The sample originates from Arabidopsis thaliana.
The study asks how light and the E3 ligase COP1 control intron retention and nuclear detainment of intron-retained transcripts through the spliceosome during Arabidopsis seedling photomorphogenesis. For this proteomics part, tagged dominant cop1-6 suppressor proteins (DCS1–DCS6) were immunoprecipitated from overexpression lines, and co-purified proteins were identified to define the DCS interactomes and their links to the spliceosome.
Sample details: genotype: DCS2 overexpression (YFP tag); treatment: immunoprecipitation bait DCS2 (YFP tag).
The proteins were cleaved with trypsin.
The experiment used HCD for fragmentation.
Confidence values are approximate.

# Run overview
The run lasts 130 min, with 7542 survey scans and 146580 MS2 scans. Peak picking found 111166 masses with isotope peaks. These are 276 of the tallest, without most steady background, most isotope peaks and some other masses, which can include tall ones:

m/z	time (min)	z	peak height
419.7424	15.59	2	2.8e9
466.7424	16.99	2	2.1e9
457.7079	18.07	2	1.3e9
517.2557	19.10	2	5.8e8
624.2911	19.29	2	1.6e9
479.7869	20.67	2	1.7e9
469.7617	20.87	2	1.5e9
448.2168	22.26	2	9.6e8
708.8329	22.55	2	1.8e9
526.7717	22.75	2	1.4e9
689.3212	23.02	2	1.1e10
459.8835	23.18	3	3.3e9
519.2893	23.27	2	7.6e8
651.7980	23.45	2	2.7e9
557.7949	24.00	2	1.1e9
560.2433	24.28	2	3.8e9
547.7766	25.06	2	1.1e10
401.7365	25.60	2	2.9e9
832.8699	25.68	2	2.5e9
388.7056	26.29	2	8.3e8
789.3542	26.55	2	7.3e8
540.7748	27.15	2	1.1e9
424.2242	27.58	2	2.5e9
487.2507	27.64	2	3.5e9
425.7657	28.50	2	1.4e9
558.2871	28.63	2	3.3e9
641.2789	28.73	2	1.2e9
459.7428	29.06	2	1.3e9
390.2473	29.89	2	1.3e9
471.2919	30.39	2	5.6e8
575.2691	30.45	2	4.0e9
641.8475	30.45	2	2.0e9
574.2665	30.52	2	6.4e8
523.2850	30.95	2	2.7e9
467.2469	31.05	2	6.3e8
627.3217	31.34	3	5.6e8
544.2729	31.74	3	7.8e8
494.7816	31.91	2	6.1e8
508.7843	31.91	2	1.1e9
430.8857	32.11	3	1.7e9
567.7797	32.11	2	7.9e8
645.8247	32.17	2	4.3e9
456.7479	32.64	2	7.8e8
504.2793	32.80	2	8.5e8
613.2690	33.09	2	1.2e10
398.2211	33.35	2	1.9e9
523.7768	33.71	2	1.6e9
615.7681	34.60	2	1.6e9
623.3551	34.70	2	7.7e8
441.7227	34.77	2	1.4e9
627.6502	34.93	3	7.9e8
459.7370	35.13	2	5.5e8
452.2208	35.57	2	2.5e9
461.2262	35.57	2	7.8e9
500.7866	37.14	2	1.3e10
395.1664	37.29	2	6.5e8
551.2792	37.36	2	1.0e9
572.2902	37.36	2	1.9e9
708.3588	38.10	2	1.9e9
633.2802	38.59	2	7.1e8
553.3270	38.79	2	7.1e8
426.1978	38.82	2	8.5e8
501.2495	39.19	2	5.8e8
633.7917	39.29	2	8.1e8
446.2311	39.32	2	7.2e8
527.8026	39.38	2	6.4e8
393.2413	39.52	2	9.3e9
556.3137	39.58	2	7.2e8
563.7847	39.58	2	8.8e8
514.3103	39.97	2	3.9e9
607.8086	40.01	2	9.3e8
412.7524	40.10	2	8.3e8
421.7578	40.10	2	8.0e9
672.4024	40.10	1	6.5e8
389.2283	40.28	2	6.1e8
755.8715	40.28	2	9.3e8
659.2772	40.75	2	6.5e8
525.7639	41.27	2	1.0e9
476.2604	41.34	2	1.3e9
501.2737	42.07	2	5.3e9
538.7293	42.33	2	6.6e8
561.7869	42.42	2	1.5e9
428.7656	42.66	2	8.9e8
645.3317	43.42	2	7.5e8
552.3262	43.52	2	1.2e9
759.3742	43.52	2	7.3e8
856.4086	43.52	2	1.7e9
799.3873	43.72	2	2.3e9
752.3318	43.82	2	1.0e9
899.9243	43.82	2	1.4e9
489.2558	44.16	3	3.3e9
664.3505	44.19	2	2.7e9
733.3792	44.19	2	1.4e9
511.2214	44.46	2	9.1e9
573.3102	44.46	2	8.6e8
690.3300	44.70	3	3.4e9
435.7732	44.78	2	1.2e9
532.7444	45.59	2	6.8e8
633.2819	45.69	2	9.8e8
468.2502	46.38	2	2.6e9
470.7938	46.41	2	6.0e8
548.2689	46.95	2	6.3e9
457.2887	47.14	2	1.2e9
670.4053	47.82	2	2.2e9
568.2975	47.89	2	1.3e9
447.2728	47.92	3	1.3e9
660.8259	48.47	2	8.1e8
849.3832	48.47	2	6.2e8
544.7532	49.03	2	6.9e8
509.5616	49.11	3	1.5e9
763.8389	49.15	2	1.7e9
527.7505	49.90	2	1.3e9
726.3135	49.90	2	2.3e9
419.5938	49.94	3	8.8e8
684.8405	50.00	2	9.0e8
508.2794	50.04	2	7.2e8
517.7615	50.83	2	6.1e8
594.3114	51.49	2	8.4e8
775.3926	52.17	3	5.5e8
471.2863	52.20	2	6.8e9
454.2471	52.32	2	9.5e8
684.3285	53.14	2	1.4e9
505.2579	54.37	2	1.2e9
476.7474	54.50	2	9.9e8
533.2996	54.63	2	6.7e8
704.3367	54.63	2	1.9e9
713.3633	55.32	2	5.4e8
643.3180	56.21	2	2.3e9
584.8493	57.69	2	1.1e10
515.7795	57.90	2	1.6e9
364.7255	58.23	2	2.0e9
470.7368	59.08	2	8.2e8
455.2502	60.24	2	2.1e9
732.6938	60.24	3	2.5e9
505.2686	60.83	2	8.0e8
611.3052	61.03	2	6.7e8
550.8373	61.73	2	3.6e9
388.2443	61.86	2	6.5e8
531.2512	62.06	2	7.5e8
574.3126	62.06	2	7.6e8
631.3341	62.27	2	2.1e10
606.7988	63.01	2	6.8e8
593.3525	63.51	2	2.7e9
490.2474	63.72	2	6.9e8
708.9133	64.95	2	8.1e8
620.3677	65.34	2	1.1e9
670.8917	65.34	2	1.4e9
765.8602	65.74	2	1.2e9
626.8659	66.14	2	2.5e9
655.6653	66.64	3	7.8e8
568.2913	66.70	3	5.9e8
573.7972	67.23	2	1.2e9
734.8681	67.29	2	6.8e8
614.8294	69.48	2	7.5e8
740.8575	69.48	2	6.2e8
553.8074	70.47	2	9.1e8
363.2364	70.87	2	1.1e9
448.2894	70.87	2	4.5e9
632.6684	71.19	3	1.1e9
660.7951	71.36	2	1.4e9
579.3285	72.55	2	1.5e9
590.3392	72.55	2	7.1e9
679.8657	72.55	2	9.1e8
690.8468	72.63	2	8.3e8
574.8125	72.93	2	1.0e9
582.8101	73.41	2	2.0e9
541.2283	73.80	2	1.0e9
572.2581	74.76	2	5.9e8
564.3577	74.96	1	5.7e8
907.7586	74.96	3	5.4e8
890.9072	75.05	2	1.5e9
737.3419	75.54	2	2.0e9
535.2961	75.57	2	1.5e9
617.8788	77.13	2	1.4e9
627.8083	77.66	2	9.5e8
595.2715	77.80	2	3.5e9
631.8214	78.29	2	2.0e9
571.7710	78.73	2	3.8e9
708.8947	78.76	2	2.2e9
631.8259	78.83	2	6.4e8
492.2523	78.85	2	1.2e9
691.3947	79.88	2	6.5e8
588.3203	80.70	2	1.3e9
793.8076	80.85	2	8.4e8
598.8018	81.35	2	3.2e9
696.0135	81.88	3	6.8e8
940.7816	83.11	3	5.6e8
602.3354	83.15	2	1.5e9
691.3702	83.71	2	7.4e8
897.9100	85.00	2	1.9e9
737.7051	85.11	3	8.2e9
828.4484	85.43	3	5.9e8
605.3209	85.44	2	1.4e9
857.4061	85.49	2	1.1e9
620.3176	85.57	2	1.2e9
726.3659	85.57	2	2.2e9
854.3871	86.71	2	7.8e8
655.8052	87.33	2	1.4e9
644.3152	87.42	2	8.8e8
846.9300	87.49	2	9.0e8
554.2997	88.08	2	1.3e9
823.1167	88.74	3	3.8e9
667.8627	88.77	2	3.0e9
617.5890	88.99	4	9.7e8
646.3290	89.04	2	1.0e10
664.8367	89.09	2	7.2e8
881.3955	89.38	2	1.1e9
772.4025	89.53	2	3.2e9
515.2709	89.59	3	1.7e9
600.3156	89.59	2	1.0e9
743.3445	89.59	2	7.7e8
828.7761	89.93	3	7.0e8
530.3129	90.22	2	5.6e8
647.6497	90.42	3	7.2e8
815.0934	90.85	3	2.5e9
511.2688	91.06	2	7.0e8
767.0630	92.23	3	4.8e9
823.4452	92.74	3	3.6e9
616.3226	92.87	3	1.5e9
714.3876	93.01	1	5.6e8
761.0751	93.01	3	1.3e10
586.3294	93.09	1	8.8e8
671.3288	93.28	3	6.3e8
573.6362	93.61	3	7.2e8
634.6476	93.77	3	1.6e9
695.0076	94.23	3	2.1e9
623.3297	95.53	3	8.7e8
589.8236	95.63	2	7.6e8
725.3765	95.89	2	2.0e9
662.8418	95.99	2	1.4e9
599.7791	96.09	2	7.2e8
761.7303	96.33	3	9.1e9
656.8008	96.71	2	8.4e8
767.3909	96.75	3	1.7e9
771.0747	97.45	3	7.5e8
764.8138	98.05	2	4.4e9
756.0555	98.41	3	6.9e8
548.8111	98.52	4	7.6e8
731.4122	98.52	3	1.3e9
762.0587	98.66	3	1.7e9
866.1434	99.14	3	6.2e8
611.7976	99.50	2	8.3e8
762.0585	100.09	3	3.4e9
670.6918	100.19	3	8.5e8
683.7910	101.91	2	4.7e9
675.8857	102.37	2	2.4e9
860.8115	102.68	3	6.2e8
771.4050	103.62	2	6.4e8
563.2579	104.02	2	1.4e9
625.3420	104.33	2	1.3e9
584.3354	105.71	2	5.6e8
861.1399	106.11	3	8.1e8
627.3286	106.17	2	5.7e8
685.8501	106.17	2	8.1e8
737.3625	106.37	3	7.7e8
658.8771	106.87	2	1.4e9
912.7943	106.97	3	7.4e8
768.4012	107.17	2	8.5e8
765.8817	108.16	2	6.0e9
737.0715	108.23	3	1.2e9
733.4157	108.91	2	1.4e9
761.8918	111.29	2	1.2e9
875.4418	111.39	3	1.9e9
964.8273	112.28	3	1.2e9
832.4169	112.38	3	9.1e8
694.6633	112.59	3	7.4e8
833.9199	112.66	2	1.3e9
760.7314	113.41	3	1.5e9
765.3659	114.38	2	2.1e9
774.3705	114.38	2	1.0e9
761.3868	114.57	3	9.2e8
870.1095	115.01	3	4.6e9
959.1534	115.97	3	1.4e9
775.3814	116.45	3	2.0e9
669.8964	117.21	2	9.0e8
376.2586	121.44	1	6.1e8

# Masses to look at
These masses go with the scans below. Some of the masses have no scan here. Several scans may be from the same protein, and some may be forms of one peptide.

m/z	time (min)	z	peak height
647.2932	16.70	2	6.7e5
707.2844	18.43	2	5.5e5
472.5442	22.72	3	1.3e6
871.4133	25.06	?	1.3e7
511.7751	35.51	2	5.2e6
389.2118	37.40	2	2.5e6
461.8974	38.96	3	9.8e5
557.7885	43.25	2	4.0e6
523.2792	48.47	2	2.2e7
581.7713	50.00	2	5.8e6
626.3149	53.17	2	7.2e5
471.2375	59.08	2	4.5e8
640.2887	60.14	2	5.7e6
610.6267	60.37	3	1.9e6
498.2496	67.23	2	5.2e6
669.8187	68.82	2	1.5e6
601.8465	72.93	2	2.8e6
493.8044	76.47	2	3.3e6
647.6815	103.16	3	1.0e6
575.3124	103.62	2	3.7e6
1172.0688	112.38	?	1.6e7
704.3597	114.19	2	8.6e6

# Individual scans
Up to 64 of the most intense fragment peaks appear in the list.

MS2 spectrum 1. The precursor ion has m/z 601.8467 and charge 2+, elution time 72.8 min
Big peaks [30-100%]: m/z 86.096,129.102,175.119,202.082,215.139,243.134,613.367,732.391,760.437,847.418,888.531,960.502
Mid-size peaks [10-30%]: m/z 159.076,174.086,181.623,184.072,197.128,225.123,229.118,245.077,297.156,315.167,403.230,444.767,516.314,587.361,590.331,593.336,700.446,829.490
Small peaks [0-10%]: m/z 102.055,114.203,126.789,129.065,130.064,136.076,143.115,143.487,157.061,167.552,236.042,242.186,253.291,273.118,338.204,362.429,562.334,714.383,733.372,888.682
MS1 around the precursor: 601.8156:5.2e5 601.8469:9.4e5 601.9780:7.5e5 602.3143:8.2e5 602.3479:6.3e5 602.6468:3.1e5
Proposed peptides: {"NSIKFPILDR": "confident"}
Assigned peaks: 86.096 -> immonium L/I, 174.086 -> a2, 175.119 -> y1, 184.072 -> b2-H2O, 202.082 -> b2, 229.118 -> int. LD, 242.186 -> int. IK, 273.118 -> y2-NH3, 297.156 -> b3-H2O, 315.167 -> b3, 403.230 -> y3, 444.767 -> y7^2+, 516.314 -> y4, 562.334 -> a5, 590.331 -> b5, 593.336 -> prec-NH3^2+, 613.367 -> y5, 760.437 -> y6, 888.531 -> y7

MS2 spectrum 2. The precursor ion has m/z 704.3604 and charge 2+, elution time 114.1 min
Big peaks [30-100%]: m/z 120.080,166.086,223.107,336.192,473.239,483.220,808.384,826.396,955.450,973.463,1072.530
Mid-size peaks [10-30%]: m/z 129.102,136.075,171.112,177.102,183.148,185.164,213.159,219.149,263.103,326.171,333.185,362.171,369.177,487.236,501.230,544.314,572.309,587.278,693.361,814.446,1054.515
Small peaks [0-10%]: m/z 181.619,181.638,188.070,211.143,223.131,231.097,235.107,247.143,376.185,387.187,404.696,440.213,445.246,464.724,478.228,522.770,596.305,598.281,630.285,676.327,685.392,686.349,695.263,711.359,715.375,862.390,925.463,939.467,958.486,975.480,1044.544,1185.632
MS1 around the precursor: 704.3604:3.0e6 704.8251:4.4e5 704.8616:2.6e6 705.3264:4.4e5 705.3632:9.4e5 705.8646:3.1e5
Proposed peptides: {"EEKNPIDFVLGF": "confident"}
Assigned peaks: 120.080 -> immonium F, 166.086 -> y1, 171.112 -> int. LG, 183.148 -> int. PI-CO, 185.164 -> int. VL-CO, 211.143 -> int. PI, 213.159 -> int. VL, 219.149 -> int. FV-CO, 223.107 -> y2, 231.097 -> a2, 235.107 -> int. DF-CO, 247.143 -> int. FV, 263.103 -> int. DF, 326.171 -> int. PID, 336.192 -> y3, 362.171 -> int. DFV, 369.177 -> b3-H2O, 376.185 -> int. IDF, 387.187 -> b3, 404.696 -> b7-H2O^2+, 440.213 -> int. NPID, 473.239 -> int. PIDF, 478.228 -> b8-H2O^2+, 483.220 -> b4-H2O, 487.236 -> b8^2+, 501.230 -> b4, 572.309 -> int. PIDFV, 598.281 -> b5, 685.392 -> int. PIDFVL, 693.361 -> b6-H2O, 711.359 -> b6, 808.384 -> b7-H2O, 826.396 -> b7, 955.450 -> b8-H2O, 973.463 -> b8, 1054.515 -> b9-H2O, 1072.530 -> b9

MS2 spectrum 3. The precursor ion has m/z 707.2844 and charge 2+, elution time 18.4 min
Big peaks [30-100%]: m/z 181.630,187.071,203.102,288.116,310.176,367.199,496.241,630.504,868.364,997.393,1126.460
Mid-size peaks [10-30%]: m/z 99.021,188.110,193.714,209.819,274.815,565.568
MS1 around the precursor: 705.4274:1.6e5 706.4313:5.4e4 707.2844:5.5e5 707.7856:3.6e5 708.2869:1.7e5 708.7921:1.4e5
Proposed peptides: {"GETEENEEEGYK": "confident"}
Assigned peaks: 187.071 -> b2, 288.116 -> b3, 310.176 -> y2, 367.199 -> y3, 496.241 -> y4, 868.364 -> y7, 997.393 -> y8, 1126.460 -> y9

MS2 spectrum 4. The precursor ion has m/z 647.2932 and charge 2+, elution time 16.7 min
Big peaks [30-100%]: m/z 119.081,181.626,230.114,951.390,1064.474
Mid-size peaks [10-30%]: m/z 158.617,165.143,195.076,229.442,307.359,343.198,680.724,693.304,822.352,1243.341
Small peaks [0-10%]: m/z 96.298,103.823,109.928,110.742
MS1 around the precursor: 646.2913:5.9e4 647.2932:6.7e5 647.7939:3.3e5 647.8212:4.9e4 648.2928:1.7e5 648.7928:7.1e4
Proposed peptides: {"TQLEESSEENK": "probable"}
Assigned peaks: 230.114 -> b2, 343.198 -> b3, 693.304 -> y6, 822.352 -> y7, 951.390 -> y8, 1064.474 -> y9

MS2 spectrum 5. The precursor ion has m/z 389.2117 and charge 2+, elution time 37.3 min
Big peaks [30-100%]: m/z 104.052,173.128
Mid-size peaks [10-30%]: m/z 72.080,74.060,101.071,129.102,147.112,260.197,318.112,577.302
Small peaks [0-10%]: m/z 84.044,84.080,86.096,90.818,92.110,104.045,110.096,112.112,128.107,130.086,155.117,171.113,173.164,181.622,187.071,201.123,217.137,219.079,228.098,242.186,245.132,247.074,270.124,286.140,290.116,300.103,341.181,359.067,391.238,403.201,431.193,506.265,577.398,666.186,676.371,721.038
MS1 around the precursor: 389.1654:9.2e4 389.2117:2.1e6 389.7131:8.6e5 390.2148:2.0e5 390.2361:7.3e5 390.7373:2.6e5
Proposed peptides: {"TVADMIK": "confident"}
Assigned peaks: 72.080 -> immonium V, 74.060 -> a1, 84.080 -> immonium K-NH3, 86.096 -> immonium L/I, 104.052 -> immonium M, 129.102 -> y1-H2O, 130.086 -> y1-NH3, 147.112 -> y1, 171.113 -> int. VA, 173.128 -> a2, 187.071 -> int. AD, 201.123 -> b2, 217.137 -> int. MI-CO, 219.079 -> int. DM-CO, 242.186 -> y2-H2O, 245.132 -> int. MI, 247.074 -> int. DM, 260.197 -> y2, 286.140 -> int. VAD, 318.112 -> int. ADM, 391.238 -> y3, 431.193 -> int. ADMI, 506.265 -> y4, 577.302 -> y5, 676.371 -> y6

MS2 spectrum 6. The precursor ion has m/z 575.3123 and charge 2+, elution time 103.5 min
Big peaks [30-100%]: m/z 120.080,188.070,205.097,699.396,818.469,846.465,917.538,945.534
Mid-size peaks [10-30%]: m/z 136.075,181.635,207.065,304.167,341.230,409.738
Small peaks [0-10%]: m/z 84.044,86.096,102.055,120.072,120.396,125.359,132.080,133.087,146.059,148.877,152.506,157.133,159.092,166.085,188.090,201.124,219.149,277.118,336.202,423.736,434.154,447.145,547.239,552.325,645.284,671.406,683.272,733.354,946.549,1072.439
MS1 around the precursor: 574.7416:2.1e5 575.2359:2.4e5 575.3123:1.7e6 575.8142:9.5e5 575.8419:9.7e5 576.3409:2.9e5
Proposed peptides: {"ALRPGGFFVW": "confident"}
Assigned peaks: 86.096 -> immonium L/I, 120.080 -> immonium F, 157.133 -> a2, 159.092 -> immonium W, 205.097 -> y1, 304.167 -> y2, 341.230 -> b3, 423.736 -> b8^2+, 552.325 -> b6, 671.406 -> a7, 699.396 -> b7, 818.469 -> a8, 846.465 -> b8, 917.538 -> a9, 945.534 -> b9

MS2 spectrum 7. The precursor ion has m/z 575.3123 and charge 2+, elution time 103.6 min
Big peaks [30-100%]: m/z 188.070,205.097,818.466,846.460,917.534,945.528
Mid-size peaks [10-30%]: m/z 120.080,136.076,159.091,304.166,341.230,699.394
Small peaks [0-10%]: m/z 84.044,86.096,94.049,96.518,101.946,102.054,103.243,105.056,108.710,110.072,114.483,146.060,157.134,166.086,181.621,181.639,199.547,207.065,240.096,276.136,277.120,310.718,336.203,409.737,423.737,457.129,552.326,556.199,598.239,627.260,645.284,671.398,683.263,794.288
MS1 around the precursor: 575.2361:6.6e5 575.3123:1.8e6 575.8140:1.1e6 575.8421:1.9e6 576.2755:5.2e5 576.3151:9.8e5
Same precursor as scan 6 and at about the same time. Recurring here: scan 6's b3, b6, b7, b8, b8^2+, b9, y1 and y2.
Proposed peptides: {"ALRPGGFFVW": "confident"}
Assigned peaks: 86.096 -> immonium L/I, 120.080 -> immonium F, 157.134 -> a2, 159.091 -> immonium W, 205.097 -> y1, 304.166 -> y2, 341.230 -> b3, 423.737 -> b8^2+, 552.326 -> b6, 671.398 -> a7, 699.394 -> b7, 818.466 -> a8, 846.460 -> b8, 917.534 -> a9, 945.528 -> b9

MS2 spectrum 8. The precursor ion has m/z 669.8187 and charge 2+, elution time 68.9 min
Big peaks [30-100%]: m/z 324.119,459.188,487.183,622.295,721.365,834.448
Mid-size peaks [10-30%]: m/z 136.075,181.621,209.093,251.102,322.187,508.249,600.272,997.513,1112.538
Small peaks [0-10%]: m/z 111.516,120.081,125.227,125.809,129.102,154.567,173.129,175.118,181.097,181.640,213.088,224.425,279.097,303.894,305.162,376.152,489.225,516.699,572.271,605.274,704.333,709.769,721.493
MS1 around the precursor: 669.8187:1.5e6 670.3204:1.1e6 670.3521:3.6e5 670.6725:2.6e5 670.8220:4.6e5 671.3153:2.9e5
Proposed peptides: {"EPDYLVNGEFR": "confident"}
Assigned peaks: 120.081 -> immonium F, 136.075 -> immonium Y, 175.118 -> y1, 209.093 -> b2-H2O, 213.088 -> int. PD, 251.102 -> int. DY-CO, 279.097 -> int. DY, 305.162 -> y2-NH3, 322.187 -> y2, 324.119 -> b3-H2O, 376.152 -> int. PDY, 487.183 -> b4-H2O, 508.249 -> y4, 600.272 -> b5-H2O, 605.274 -> y5-NH3, 622.295 -> y5, 704.333 -> y6-NH3, 721.365 -> y6, 834.448 -> y7, 997.513 -> y8, 1112.538 -> y9

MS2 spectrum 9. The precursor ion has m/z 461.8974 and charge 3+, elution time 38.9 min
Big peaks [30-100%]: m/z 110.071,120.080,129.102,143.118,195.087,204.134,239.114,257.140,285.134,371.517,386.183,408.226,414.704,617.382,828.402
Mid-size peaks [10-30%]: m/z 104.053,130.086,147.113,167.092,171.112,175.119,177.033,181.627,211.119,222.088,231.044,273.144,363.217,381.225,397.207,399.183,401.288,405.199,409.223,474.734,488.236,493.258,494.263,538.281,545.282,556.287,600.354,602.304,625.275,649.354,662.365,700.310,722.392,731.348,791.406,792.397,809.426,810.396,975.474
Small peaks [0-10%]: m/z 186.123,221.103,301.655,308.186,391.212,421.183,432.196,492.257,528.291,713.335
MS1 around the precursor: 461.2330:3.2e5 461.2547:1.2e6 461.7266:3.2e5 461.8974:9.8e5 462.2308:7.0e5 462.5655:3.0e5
Proposed peptides: {"GLTHFPEGHGFGK": "confident"}
Assigned peaks: 110.071 -> immonium H, 120.080 -> immonium F, 129.102 -> y1-H2O, 130.086 -> y1-NH3, 143.118 -> a2, 147.113 -> y1, 167.092 -> int. GH-CO, 171.112 -> b2, 186.123 -> y2-H2O, 195.087 -> int. GH, 204.134 -> y2, 211.119 -> int. TH-CO, 221.103 -> int. TH-H2O, 239.114 -> int. TH, 257.140 -> int. HF-CO, 273.144 -> y5^2+, 285.134 -> int. HF, 301.655 -> y6^2+, 381.225 -> a4, 386.183 -> int. THF, 391.212 -> b4-H2O, 405.199 -> y11^3+, 408.226 -> y4, 409.223 -> b4, 414.704 -> y8^2+, 421.183 -> int. PEGH, 488.236 -> y9^2+, 528.291 -> a5, 538.281 -> b5-H2O, 545.282 -> y5, 556.287 -> b5, 602.304 -> y6, 625.275 -> int. PEGHGF, 713.335 -> y7-H2O, 731.348 -> y7, 810.396 -> y8-H2O, 828.402 -> y8, 975.474 -> y9

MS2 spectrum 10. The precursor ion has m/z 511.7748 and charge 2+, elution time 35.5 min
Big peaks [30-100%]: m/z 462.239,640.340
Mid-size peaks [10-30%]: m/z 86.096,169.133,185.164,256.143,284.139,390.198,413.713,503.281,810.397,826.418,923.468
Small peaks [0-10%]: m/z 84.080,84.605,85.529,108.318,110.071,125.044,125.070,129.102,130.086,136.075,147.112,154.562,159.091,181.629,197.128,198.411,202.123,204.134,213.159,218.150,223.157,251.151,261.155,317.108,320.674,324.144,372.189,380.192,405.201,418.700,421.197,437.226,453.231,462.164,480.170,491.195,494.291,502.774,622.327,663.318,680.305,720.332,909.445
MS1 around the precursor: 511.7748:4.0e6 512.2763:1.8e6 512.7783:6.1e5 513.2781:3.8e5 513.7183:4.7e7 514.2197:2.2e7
Proposed peptides: {"VPWHIEGGK": "confident"}
Assigned peaks: 84.080 -> immonium K-NH3, 86.096 -> immonium L/I, 110.071 -> immonium H, 129.102 -> y1-H2O, 130.086 -> y1-NH3, 147.112 -> y1, 159.091 -> immonium W, 169.133 -> a2, 197.128 -> b2, 204.134 -> y2, 223.157 -> int. HI-CO, 251.151 -> int. HI, 256.143 -> int. PW-CO, 261.155 -> y3, 284.139 -> int. PW, 320.674 -> y6^2+, 324.144 -> int. WH, 372.189 -> y4-H2O, 380.192 -> int. HIE, 390.198 -> y4, 405.201 -> y7-NH3^2+, 413.713 -> y7^2+, 421.197 -> int. PWH, 437.226 -> int. WHI, 453.231 -> y8-H2O^2+, 462.239 -> y8^2+, 503.281 -> y5, 622.327 -> y6-H2O, 640.340 -> y6, 663.318 -> int. PWHIE, 826.418 -> y7, 923.468 -> y8

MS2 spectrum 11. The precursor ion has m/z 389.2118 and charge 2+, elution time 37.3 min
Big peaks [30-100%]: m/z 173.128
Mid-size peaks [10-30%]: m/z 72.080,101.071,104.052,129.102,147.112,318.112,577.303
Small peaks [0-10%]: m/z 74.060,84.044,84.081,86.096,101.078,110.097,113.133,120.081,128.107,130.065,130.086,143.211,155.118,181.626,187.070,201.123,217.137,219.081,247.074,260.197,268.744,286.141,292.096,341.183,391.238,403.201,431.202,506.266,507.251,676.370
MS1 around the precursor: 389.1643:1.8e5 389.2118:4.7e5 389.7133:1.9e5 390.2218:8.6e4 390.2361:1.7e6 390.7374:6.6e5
The same precursor as scan 5 and at about the same time. Shared peaks include scan 5's b2, y1, y2, y3, y4, y5 and y6.
Proposed peptides: {"TVADMIK": "confident"}
Assigned peaks: 72.080 -> immonium V, 74.060 -> a1, 84.081 -> immonium K-NH3, 86.096 -> immonium L/I, 104.052 -> immonium M, 129.102 -> y1-H2O, 130.086 -> y1-NH3, 147.112 -> y1, 173.128 -> a2, 187.070 -> int. AD, 201.123 -> b2, 219.081 -> int. DM-CO, 247.074 -> int. DM, 260.197 -> y2, 286.141 -> int. VAD, 318.112 -> int. ADM, 391.238 -> y3, 506.266 -> y4, 577.303 -> y5, 676.370 -> y6

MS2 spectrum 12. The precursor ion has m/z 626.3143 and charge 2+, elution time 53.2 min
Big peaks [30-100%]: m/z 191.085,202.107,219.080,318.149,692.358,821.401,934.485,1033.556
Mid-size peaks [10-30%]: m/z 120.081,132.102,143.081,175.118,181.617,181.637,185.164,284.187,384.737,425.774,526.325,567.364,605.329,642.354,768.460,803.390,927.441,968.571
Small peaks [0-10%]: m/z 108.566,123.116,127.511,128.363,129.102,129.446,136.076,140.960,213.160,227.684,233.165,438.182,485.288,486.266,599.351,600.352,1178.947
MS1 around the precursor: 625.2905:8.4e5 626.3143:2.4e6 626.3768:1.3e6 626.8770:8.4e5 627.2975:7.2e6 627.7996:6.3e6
Proposed peptides: {"SMVLESSETLR": "confident"}
Assigned peaks: 175.118 -> y1, 185.164 -> int. VL-CO, 191.085 -> a2, 213.160 -> int. VL, 219.080 -> b2, 318.149 -> b3, 605.329 -> y5, 692.358 -> y6, 803.390 -> y7-H2O, 821.401 -> y7, 934.485 -> y8, 1033.556 -> y9

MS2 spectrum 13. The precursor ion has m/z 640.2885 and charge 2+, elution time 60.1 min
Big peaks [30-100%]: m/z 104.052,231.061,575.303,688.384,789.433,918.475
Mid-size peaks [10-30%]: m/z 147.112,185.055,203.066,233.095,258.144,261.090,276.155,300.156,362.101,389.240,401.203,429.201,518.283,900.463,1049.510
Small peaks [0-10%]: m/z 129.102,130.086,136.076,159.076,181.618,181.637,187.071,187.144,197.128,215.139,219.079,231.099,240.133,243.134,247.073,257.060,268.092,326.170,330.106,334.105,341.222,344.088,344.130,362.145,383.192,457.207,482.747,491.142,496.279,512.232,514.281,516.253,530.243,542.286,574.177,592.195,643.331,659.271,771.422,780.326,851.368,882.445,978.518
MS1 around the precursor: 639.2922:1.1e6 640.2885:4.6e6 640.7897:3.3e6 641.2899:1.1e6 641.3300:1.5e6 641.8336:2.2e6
Proposed peptides: {"DDMETIGEIEK": "confident"}
Assigned peaks: 104.052 -> immonium M, 129.102 -> y1-H2O, 130.086 -> y1-NH3, 147.112 -> y1, 159.076 -> int. GE-CO, 187.071 -> int. GE, 187.144 -> int. TI-CO, 197.128 -> int. TI-H2O, 203.066 -> a2, 215.139 -> int. TI, 219.079 -> int. DM-CO, 231.061 -> b2, 231.099 -> int. ET, 233.095 -> int. ME-CO, 243.134 -> int. EI, 247.073 -> int. DM, 258.144 -> y2-H2O, 261.090 -> int. ME, 276.155 -> y2, 300.156 -> int. IGE, 334.105 -> a3, 344.088 -> b3-H2O, 362.101 -> b3, 389.240 -> y3, 401.203 -> int. ETIG, 429.201 -> int. GEIE, 491.142 -> b4, 516.253 -> y9-H2O^2+, 518.283 -> y4, 574.177 -> b5-H2O, 575.303 -> y5, 592.195 -> b5, 688.384 -> y6, 771.422 -> y7-H2O, 789.433 -> y7, 900.463 -> y8-H2O, 918.475 -> y8, 1049.510 -> y9

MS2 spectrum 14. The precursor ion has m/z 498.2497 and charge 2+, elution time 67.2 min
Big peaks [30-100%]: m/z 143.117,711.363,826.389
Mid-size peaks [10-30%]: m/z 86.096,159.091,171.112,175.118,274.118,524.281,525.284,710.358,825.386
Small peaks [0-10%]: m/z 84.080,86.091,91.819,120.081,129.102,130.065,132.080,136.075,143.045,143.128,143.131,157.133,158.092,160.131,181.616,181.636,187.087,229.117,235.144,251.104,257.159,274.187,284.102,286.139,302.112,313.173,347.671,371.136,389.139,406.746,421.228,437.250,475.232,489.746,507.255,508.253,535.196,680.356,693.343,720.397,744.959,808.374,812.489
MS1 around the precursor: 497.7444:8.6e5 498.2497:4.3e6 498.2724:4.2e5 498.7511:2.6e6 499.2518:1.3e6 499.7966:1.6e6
Proposed peptides: {"GIDWSYVR": "confident"}
Assigned peaks: 86.096 -> immonium L/I, 136.075 -> immonium Y, 143.117 -> a2, 158.092 -> y1-NH3, 159.091 -> immonium W, 171.112 -> b2, 175.118 -> y1, 229.117 -> int. ID, 251.104 -> int. SY, 257.159 -> y2-NH3, 274.118 -> int. WS, 274.187 -> y2, 286.139 -> b3, 302.112 -> int. DW, 437.250 -> y3, 507.255 -> y4-NH3, 524.281 -> y4, 710.358 -> y5, 825.386 -> y6

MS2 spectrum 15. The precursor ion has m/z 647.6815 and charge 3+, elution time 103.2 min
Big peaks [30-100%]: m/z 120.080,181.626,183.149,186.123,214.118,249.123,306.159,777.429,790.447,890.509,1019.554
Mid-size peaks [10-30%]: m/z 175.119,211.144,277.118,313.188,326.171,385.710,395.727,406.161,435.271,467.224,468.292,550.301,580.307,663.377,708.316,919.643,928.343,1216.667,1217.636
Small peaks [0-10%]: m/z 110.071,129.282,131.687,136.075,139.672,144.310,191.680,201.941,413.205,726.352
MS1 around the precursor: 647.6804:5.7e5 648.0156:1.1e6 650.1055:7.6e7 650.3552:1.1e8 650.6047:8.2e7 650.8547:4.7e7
Proposed peptides: {"NVVPIDSPDTLPIIYER": "probable"}
Assigned peaks: 136.075 -> immonium Y, 175.119 -> y1, 186.123 -> a2, 214.118 -> b2, 313.188 -> b3, 326.171 -> int. PID, 395.727 -> y6^2+, 413.205 -> int. PIDS, 467.224 -> y3, 580.307 -> y4, 790.447 -> y6, 1216.667 -> y10

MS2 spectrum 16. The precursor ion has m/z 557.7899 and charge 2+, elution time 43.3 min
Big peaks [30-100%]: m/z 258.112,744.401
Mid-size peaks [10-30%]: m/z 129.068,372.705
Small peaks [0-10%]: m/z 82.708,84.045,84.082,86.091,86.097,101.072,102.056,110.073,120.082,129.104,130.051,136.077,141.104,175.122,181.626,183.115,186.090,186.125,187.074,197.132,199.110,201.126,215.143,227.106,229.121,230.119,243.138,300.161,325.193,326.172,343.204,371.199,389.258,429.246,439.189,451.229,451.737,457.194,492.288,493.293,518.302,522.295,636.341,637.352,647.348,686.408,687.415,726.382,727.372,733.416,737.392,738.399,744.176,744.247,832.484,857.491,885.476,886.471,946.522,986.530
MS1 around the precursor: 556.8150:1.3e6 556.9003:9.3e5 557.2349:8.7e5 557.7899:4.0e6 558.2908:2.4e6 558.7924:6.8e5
Proposed peptides: {"AGELPEETIR": "confident"}
Assigned peaks: 84.045 -> immonium E-H2O, 86.097 -> immonium L/I, 101.072 -> a2, 102.056 -> immonium E, 129.068 -> b2, 175.122 -> y1, 187.074 -> int. GE, 197.132 -> int. TI-H2O, 199.110 -> int. PE-CO, 215.143 -> int. TI, 227.106 -> int. PE, 230.119 -> a3, 243.138 -> int. EL, 258.112 -> b3, 300.161 -> int. GEL, 343.204 -> a4, 371.199 -> b4, 372.705 -> y6^2+, 389.258 -> y3, 429.246 -> y7^2+, 518.302 -> y4, 647.348 -> y5, 727.372 -> y6-NH3, 744.401 -> y6, 857.491 -> y7, 986.530 -> y8

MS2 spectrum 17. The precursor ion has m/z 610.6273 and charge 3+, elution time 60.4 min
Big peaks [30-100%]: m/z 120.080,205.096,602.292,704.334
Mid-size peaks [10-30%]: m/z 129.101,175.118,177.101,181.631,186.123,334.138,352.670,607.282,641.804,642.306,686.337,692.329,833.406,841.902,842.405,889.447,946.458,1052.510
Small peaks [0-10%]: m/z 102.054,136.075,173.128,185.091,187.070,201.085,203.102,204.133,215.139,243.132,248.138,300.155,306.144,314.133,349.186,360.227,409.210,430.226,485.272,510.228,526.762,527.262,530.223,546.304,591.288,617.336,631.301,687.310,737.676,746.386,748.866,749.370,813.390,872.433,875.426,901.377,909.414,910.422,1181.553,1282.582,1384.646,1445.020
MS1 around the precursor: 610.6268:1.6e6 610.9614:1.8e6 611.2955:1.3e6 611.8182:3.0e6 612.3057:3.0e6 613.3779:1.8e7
Proposed peptides: {"FGELTTEYGKPPGYDR": "confident"}
Assigned peaks: 102.054 -> immonium E, 120.080 -> immonium F, 136.075 -> immonium Y, 175.118 -> y1, 177.101 -> a2, 185.091 -> int. TT-H2O, 186.123 -> int. GK, 187.070 -> int. GE, 203.102 -> int. TT, 205.096 -> b2, 215.139 -> int. LT, 243.132 -> int. EL, 300.155 -> int. GEL, 306.144 -> a3, 334.138 -> b3, 349.186 -> int. YGK, 352.670 -> y6^2+, 510.228 -> y4, 526.762 -> y9^2+, 527.262 -> y9^2+ isotope, 530.223 -> int. PPGYD, 607.282 -> y5, 631.301 -> b6-H2O, 641.804 -> y11^2+, 642.306 -> y11^2+ isotope, 687.310 -> y6-NH3, 692.329 -> y12^2+, 704.334 -> y6, 748.866 -> y13^2+, 749.370 -> y13^2+ isotope, 813.390 -> y14^2+, 841.902 -> y15^2+, 842.405 -> y15^2+ isotope, 889.447 -> y8, 1052.510 -> y9, 1181.553 -> y10

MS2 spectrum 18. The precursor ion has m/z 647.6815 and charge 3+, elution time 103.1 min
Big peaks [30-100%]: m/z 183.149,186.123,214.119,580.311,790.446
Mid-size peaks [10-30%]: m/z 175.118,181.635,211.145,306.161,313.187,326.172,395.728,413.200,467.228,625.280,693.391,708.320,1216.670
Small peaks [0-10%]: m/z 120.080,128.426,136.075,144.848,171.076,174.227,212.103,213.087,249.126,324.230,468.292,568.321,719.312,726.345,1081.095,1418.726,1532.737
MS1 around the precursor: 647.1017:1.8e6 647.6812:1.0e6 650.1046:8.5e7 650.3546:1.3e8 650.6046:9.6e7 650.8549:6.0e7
Same precursor as scan 15 and at about the same time. Recurring here: that scan's b2, b3, y1, y3, y4, y6, y6^2+ and y10.
Proposed peptides: {"NVVPIDSPDTLPIIYER": "confident"}
Assigned peaks: 136.075 -> immonium Y, 175.118 -> y1, 183.149 -> int. PI-CO, 186.123 -> a2, 211.145 -> int. PI, 213.087 -> int. PD, 214.119 -> b2, 313.187 -> b3, 324.230 -> int. LPI, 326.172 -> int. PID, 395.728 -> y6^2+, 467.228 -> y3, 580.311 -> y4, 625.280 -> int. PIDSPD, 693.391 -> y5, 790.446 -> y6, 1216.670 -> y10, 1418.726 -> y12

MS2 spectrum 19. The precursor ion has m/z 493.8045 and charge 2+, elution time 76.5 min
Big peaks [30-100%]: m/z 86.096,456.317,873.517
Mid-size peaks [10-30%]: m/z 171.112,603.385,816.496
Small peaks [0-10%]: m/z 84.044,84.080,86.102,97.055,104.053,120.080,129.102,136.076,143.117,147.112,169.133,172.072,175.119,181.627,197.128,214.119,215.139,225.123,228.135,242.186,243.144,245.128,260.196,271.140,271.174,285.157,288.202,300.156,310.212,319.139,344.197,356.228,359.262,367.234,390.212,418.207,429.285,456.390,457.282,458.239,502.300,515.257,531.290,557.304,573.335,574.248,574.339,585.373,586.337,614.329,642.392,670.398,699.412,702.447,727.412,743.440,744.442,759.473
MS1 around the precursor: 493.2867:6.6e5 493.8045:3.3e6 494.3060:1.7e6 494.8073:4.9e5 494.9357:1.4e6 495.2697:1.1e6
Proposed peptides: {"IGGGVFPVIK": "confident"}
Assigned peaks: 84.080 -> immonium K-NH3, 86.096 -> immonium L/I, 120.080 -> immonium F, 129.102 -> y1-H2O, 143.117 -> a2, 147.112 -> y1, 169.133 -> int. PV-CO, 171.112 -> b2, 172.072 -> int. GGG, 197.128 -> int. PV, 214.119 -> int. GGV, 228.135 -> b3, 242.186 -> y2-H2O, 245.128 -> int. FP, 260.196 -> y2, 271.140 -> int. GGGV, 285.157 -> b4, 310.212 -> int. PVI, 344.197 -> int. VFP, 359.262 -> y3, 456.317 -> y4, 457.282 -> int. FPVI, 531.290 -> b6, 603.385 -> y5, 699.412 -> a8, 702.447 -> y6, 727.412 -> b8, 759.473 -> y7, 816.496 -> y8, 873.517 -> y9

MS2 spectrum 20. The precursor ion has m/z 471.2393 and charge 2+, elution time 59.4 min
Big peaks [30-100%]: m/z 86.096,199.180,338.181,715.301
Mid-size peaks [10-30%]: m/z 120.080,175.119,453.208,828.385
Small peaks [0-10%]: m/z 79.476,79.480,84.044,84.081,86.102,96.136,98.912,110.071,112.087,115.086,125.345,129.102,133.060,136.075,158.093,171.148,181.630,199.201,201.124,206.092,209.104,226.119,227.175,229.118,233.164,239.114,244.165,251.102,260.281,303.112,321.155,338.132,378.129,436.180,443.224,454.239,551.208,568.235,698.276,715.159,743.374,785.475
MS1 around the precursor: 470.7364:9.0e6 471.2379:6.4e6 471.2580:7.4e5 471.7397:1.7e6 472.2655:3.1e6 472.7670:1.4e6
Proposed peptides: {"IIFDDYR": "confident"}
Assigned peaks: 86.096 -> immonium L/I, 112.087 -> immonium R-NH3, 120.080 -> immonium F, 136.075 -> immonium Y, 158.093 -> y1-NH3, 175.119 -> y1, 199.180 -> a2, 227.175 -> b2, 321.155 -> y2-NH3, 338.181 -> y2, 378.129 -> int. FDD, 436.180 -> y3-NH3, 453.208 -> y3, 551.208 -> y4-NH3, 568.235 -> y4, 698.276 -> y5-NH3, 715.301 -> y5, 828.385 -> y6

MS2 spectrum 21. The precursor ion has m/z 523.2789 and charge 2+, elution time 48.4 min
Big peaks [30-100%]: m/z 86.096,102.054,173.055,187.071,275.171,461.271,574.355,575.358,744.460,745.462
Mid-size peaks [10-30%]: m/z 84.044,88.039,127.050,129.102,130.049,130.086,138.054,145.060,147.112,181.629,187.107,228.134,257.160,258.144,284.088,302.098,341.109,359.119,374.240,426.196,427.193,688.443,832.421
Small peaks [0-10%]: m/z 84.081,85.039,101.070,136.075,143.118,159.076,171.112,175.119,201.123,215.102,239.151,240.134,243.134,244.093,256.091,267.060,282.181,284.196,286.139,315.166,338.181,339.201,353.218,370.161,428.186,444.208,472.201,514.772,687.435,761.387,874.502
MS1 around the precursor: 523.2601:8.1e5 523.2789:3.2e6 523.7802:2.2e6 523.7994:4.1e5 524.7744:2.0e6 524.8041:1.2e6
Proposed peptides: {"DGEGLLSVQK": "confident"}
Assigned peaks: 84.044 -> immonium E-H2O, 84.081 -> immonium K-NH3, 86.096 -> immonium L/I, 88.039 -> a1, 101.070 -> immonium Q, 102.054 -> immonium E, 129.102 -> y1-H2O, 130.086 -> y1-NH3, 143.118 -> int. GL-CO, 145.060 -> a2, 147.112 -> y1, 159.076 -> int. GE-CO, 171.112 -> int. GL, 173.055 -> b2, 187.071 -> int. GE, 187.107 -> int. SV, 201.123 -> int. LS, 228.134 -> int. VQ, 244.093 -> int. GEG, 257.160 -> y2-H2O, 258.144 -> y2-NH3, 275.171 -> y2, 284.088 -> b3-H2O, 284.196 -> int. GLL, 302.098 -> b3, 315.166 -> int. SVQ, 341.109 -> b4-H2O, 359.119 -> b4, 374.240 -> y3, 444.208 -> a5, 461.271 -> y4, 472.201 -> b5, 574.355 -> y5, 687.435 -> y6, 744.460 -> y7

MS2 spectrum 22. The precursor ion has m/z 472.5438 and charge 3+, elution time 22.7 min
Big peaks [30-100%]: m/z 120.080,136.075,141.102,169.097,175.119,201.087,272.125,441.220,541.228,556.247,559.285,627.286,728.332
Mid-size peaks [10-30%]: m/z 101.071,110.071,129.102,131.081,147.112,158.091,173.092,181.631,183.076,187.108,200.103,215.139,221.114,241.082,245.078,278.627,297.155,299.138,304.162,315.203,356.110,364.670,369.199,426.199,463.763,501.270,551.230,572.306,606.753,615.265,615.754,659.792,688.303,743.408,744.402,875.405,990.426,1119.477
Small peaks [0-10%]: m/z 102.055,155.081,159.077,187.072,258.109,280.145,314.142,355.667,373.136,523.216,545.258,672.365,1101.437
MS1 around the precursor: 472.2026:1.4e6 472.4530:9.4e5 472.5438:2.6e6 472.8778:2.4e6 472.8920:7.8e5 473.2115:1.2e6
Proposed peptides: {"PAQEDFTADHER": "confident"}
Assigned peaks: 101.071 -> immonium Q, 102.055 -> immonium E, 110.071 -> immonium H, 120.080 -> immonium F, 141.102 -> a2, 155.081 -> int. TA-H2O, 158.091 -> y1-NH3, 159.077 -> int. AD-CO, 169.097 -> b2, 173.092 -> int. TA, 175.119 -> y1, 187.072 -> int. AD, 200.103 -> int. AQ, 221.114 -> y3^2+, 245.078 -> int. ED, 258.109 -> int. QE, 278.627 -> y4^2+, 297.155 -> b3, 304.162 -> y2, 314.142 -> y5^2+, 355.667 -> y6-H2O^2+, 364.670 -> y6^2+, 373.136 -> int. QED, 426.199 -> b4, 441.220 -> y3, 523.216 -> b5-H2O, 541.228 -> b5, 551.230 -> y9-H2O^2+, 556.247 -> y4, 615.265 -> y10-H2O^2+, 615.754 -> y10-NH3^2+, 627.286 -> y5, 659.792 -> y11^2+, 728.332 -> y6, 875.405 -> y7, 990.426 -> y8, 1119.477 -> y9

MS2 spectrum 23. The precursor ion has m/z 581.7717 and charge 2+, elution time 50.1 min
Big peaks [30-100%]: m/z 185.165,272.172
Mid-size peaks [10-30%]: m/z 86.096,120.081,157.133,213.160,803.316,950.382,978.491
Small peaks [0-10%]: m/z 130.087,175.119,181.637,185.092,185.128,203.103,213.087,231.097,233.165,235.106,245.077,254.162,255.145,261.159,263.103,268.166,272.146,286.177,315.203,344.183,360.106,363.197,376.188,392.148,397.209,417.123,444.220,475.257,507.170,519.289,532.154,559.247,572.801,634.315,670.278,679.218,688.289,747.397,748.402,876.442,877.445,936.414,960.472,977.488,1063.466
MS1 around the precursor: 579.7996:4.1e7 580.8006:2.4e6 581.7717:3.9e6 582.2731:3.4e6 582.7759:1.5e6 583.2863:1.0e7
Proposed peptides: {"VLFDEDGDPR": "confident"}
Assigned peaks: 86.096 -> immonium L/I, 120.081 -> immonium F, 175.119 -> y1, 185.092 -> int. DP-CO, 185.165 -> a2, 213.087 -> int. DP, 213.160 -> b2, 233.165 -> int. LF-CO, 235.106 -> int. FD-CO, 245.077 -> int. DE, 254.162 -> y2-H2O, 255.145 -> y2-NH3, 261.159 -> int. LF, 263.103 -> int. FD, 272.172 -> y2, 360.106 -> int. DED, 376.188 -> int. LFD, 392.148 -> int. FDE, 417.123 -> int. DEDG, 444.220 -> y4, 475.257 -> b4, 507.170 -> int. FDED, 559.247 -> y5, 670.278 -> y6-H2O, 688.289 -> y6, 803.316 -> y7, 950.382 -> y8, 1063.466 -> y9
Probably co-isolated: AITELDGVTSR (2+), giving 185.128 -> b2, 286.177 -> b3, 363.197 -> y3, 519.289 -> y5, 634.315 -> y6, 747.397 -> y7, 876.442 -> y8, 977.488 -> y9

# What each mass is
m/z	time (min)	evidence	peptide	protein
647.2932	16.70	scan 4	TQLEESSEENK	At1g29470
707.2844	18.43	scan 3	GETEENEEEGYK	MO2
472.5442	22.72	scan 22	PAQEDFTADHER	At1g29470
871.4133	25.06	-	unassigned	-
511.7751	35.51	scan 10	VPWHIEGGK	At1g29470 (or a close relative)
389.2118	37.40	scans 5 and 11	TVADMIK	SKP1A (or a close relative)
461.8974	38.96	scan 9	GLTHFPEGHGFGK	MO2
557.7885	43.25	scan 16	AGELPEETIR	MO2
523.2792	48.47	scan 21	DGEGLLSVQK	At1g29470
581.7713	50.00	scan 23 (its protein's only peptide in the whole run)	VLFDEDGDPR	BSK1 (rests on one peptide)
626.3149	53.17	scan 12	SMVLESSETLR	MO2
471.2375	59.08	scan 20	IIFDDYR	STT3B
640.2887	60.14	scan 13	DDMETIGEIEK	At1g29470
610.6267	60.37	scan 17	FGELTTEYGKPPGYDR	STT3B
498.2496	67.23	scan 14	GIDWSYVR	At1g29470
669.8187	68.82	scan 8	EPDYLVNGEFR	STT3B
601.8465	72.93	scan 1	NSIKFPILDR	ndhK
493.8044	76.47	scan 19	IGGGVFPVIK	STT3B
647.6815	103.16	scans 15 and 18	NVVPIDSPDTLPIIYER	At1g29470
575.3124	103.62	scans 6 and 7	ALRPGGFFVW	At1g29470 (or a close relative)
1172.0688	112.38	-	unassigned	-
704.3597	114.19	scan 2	EEKNPIDFVLGF	F13I12.120

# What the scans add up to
- Scans 3, 9, 12 and 16: 4 peptides of Monooxygenase 2 (MO2, O81816). These scans cover residues 32-42, 114-123, 182-194 and 329-340 of its 407 residues.
- Scans 4, 6, 7, 10, 13, 14, 15, 18, 21 and 22: 8 peptides of Probable methyltransferase PMT24 (At1g29470, Q6NPR7). These scans cover residues 151-161, 439-447, 455-464, 587-598, 612-619, 644-660, 719-729 and 745-754 of its 770 residues. 2 of the peptides could also come from a close relative.
- Scans 8, 17, 19 and 20: 4 peptides of Dolichyl-diphosphooligosaccharide--protein glycosyltransferase subunit STT3B (STT3B, Q9FX21). These scans cover residues 537-543, 639-659 and 681-696 of its 735 residues.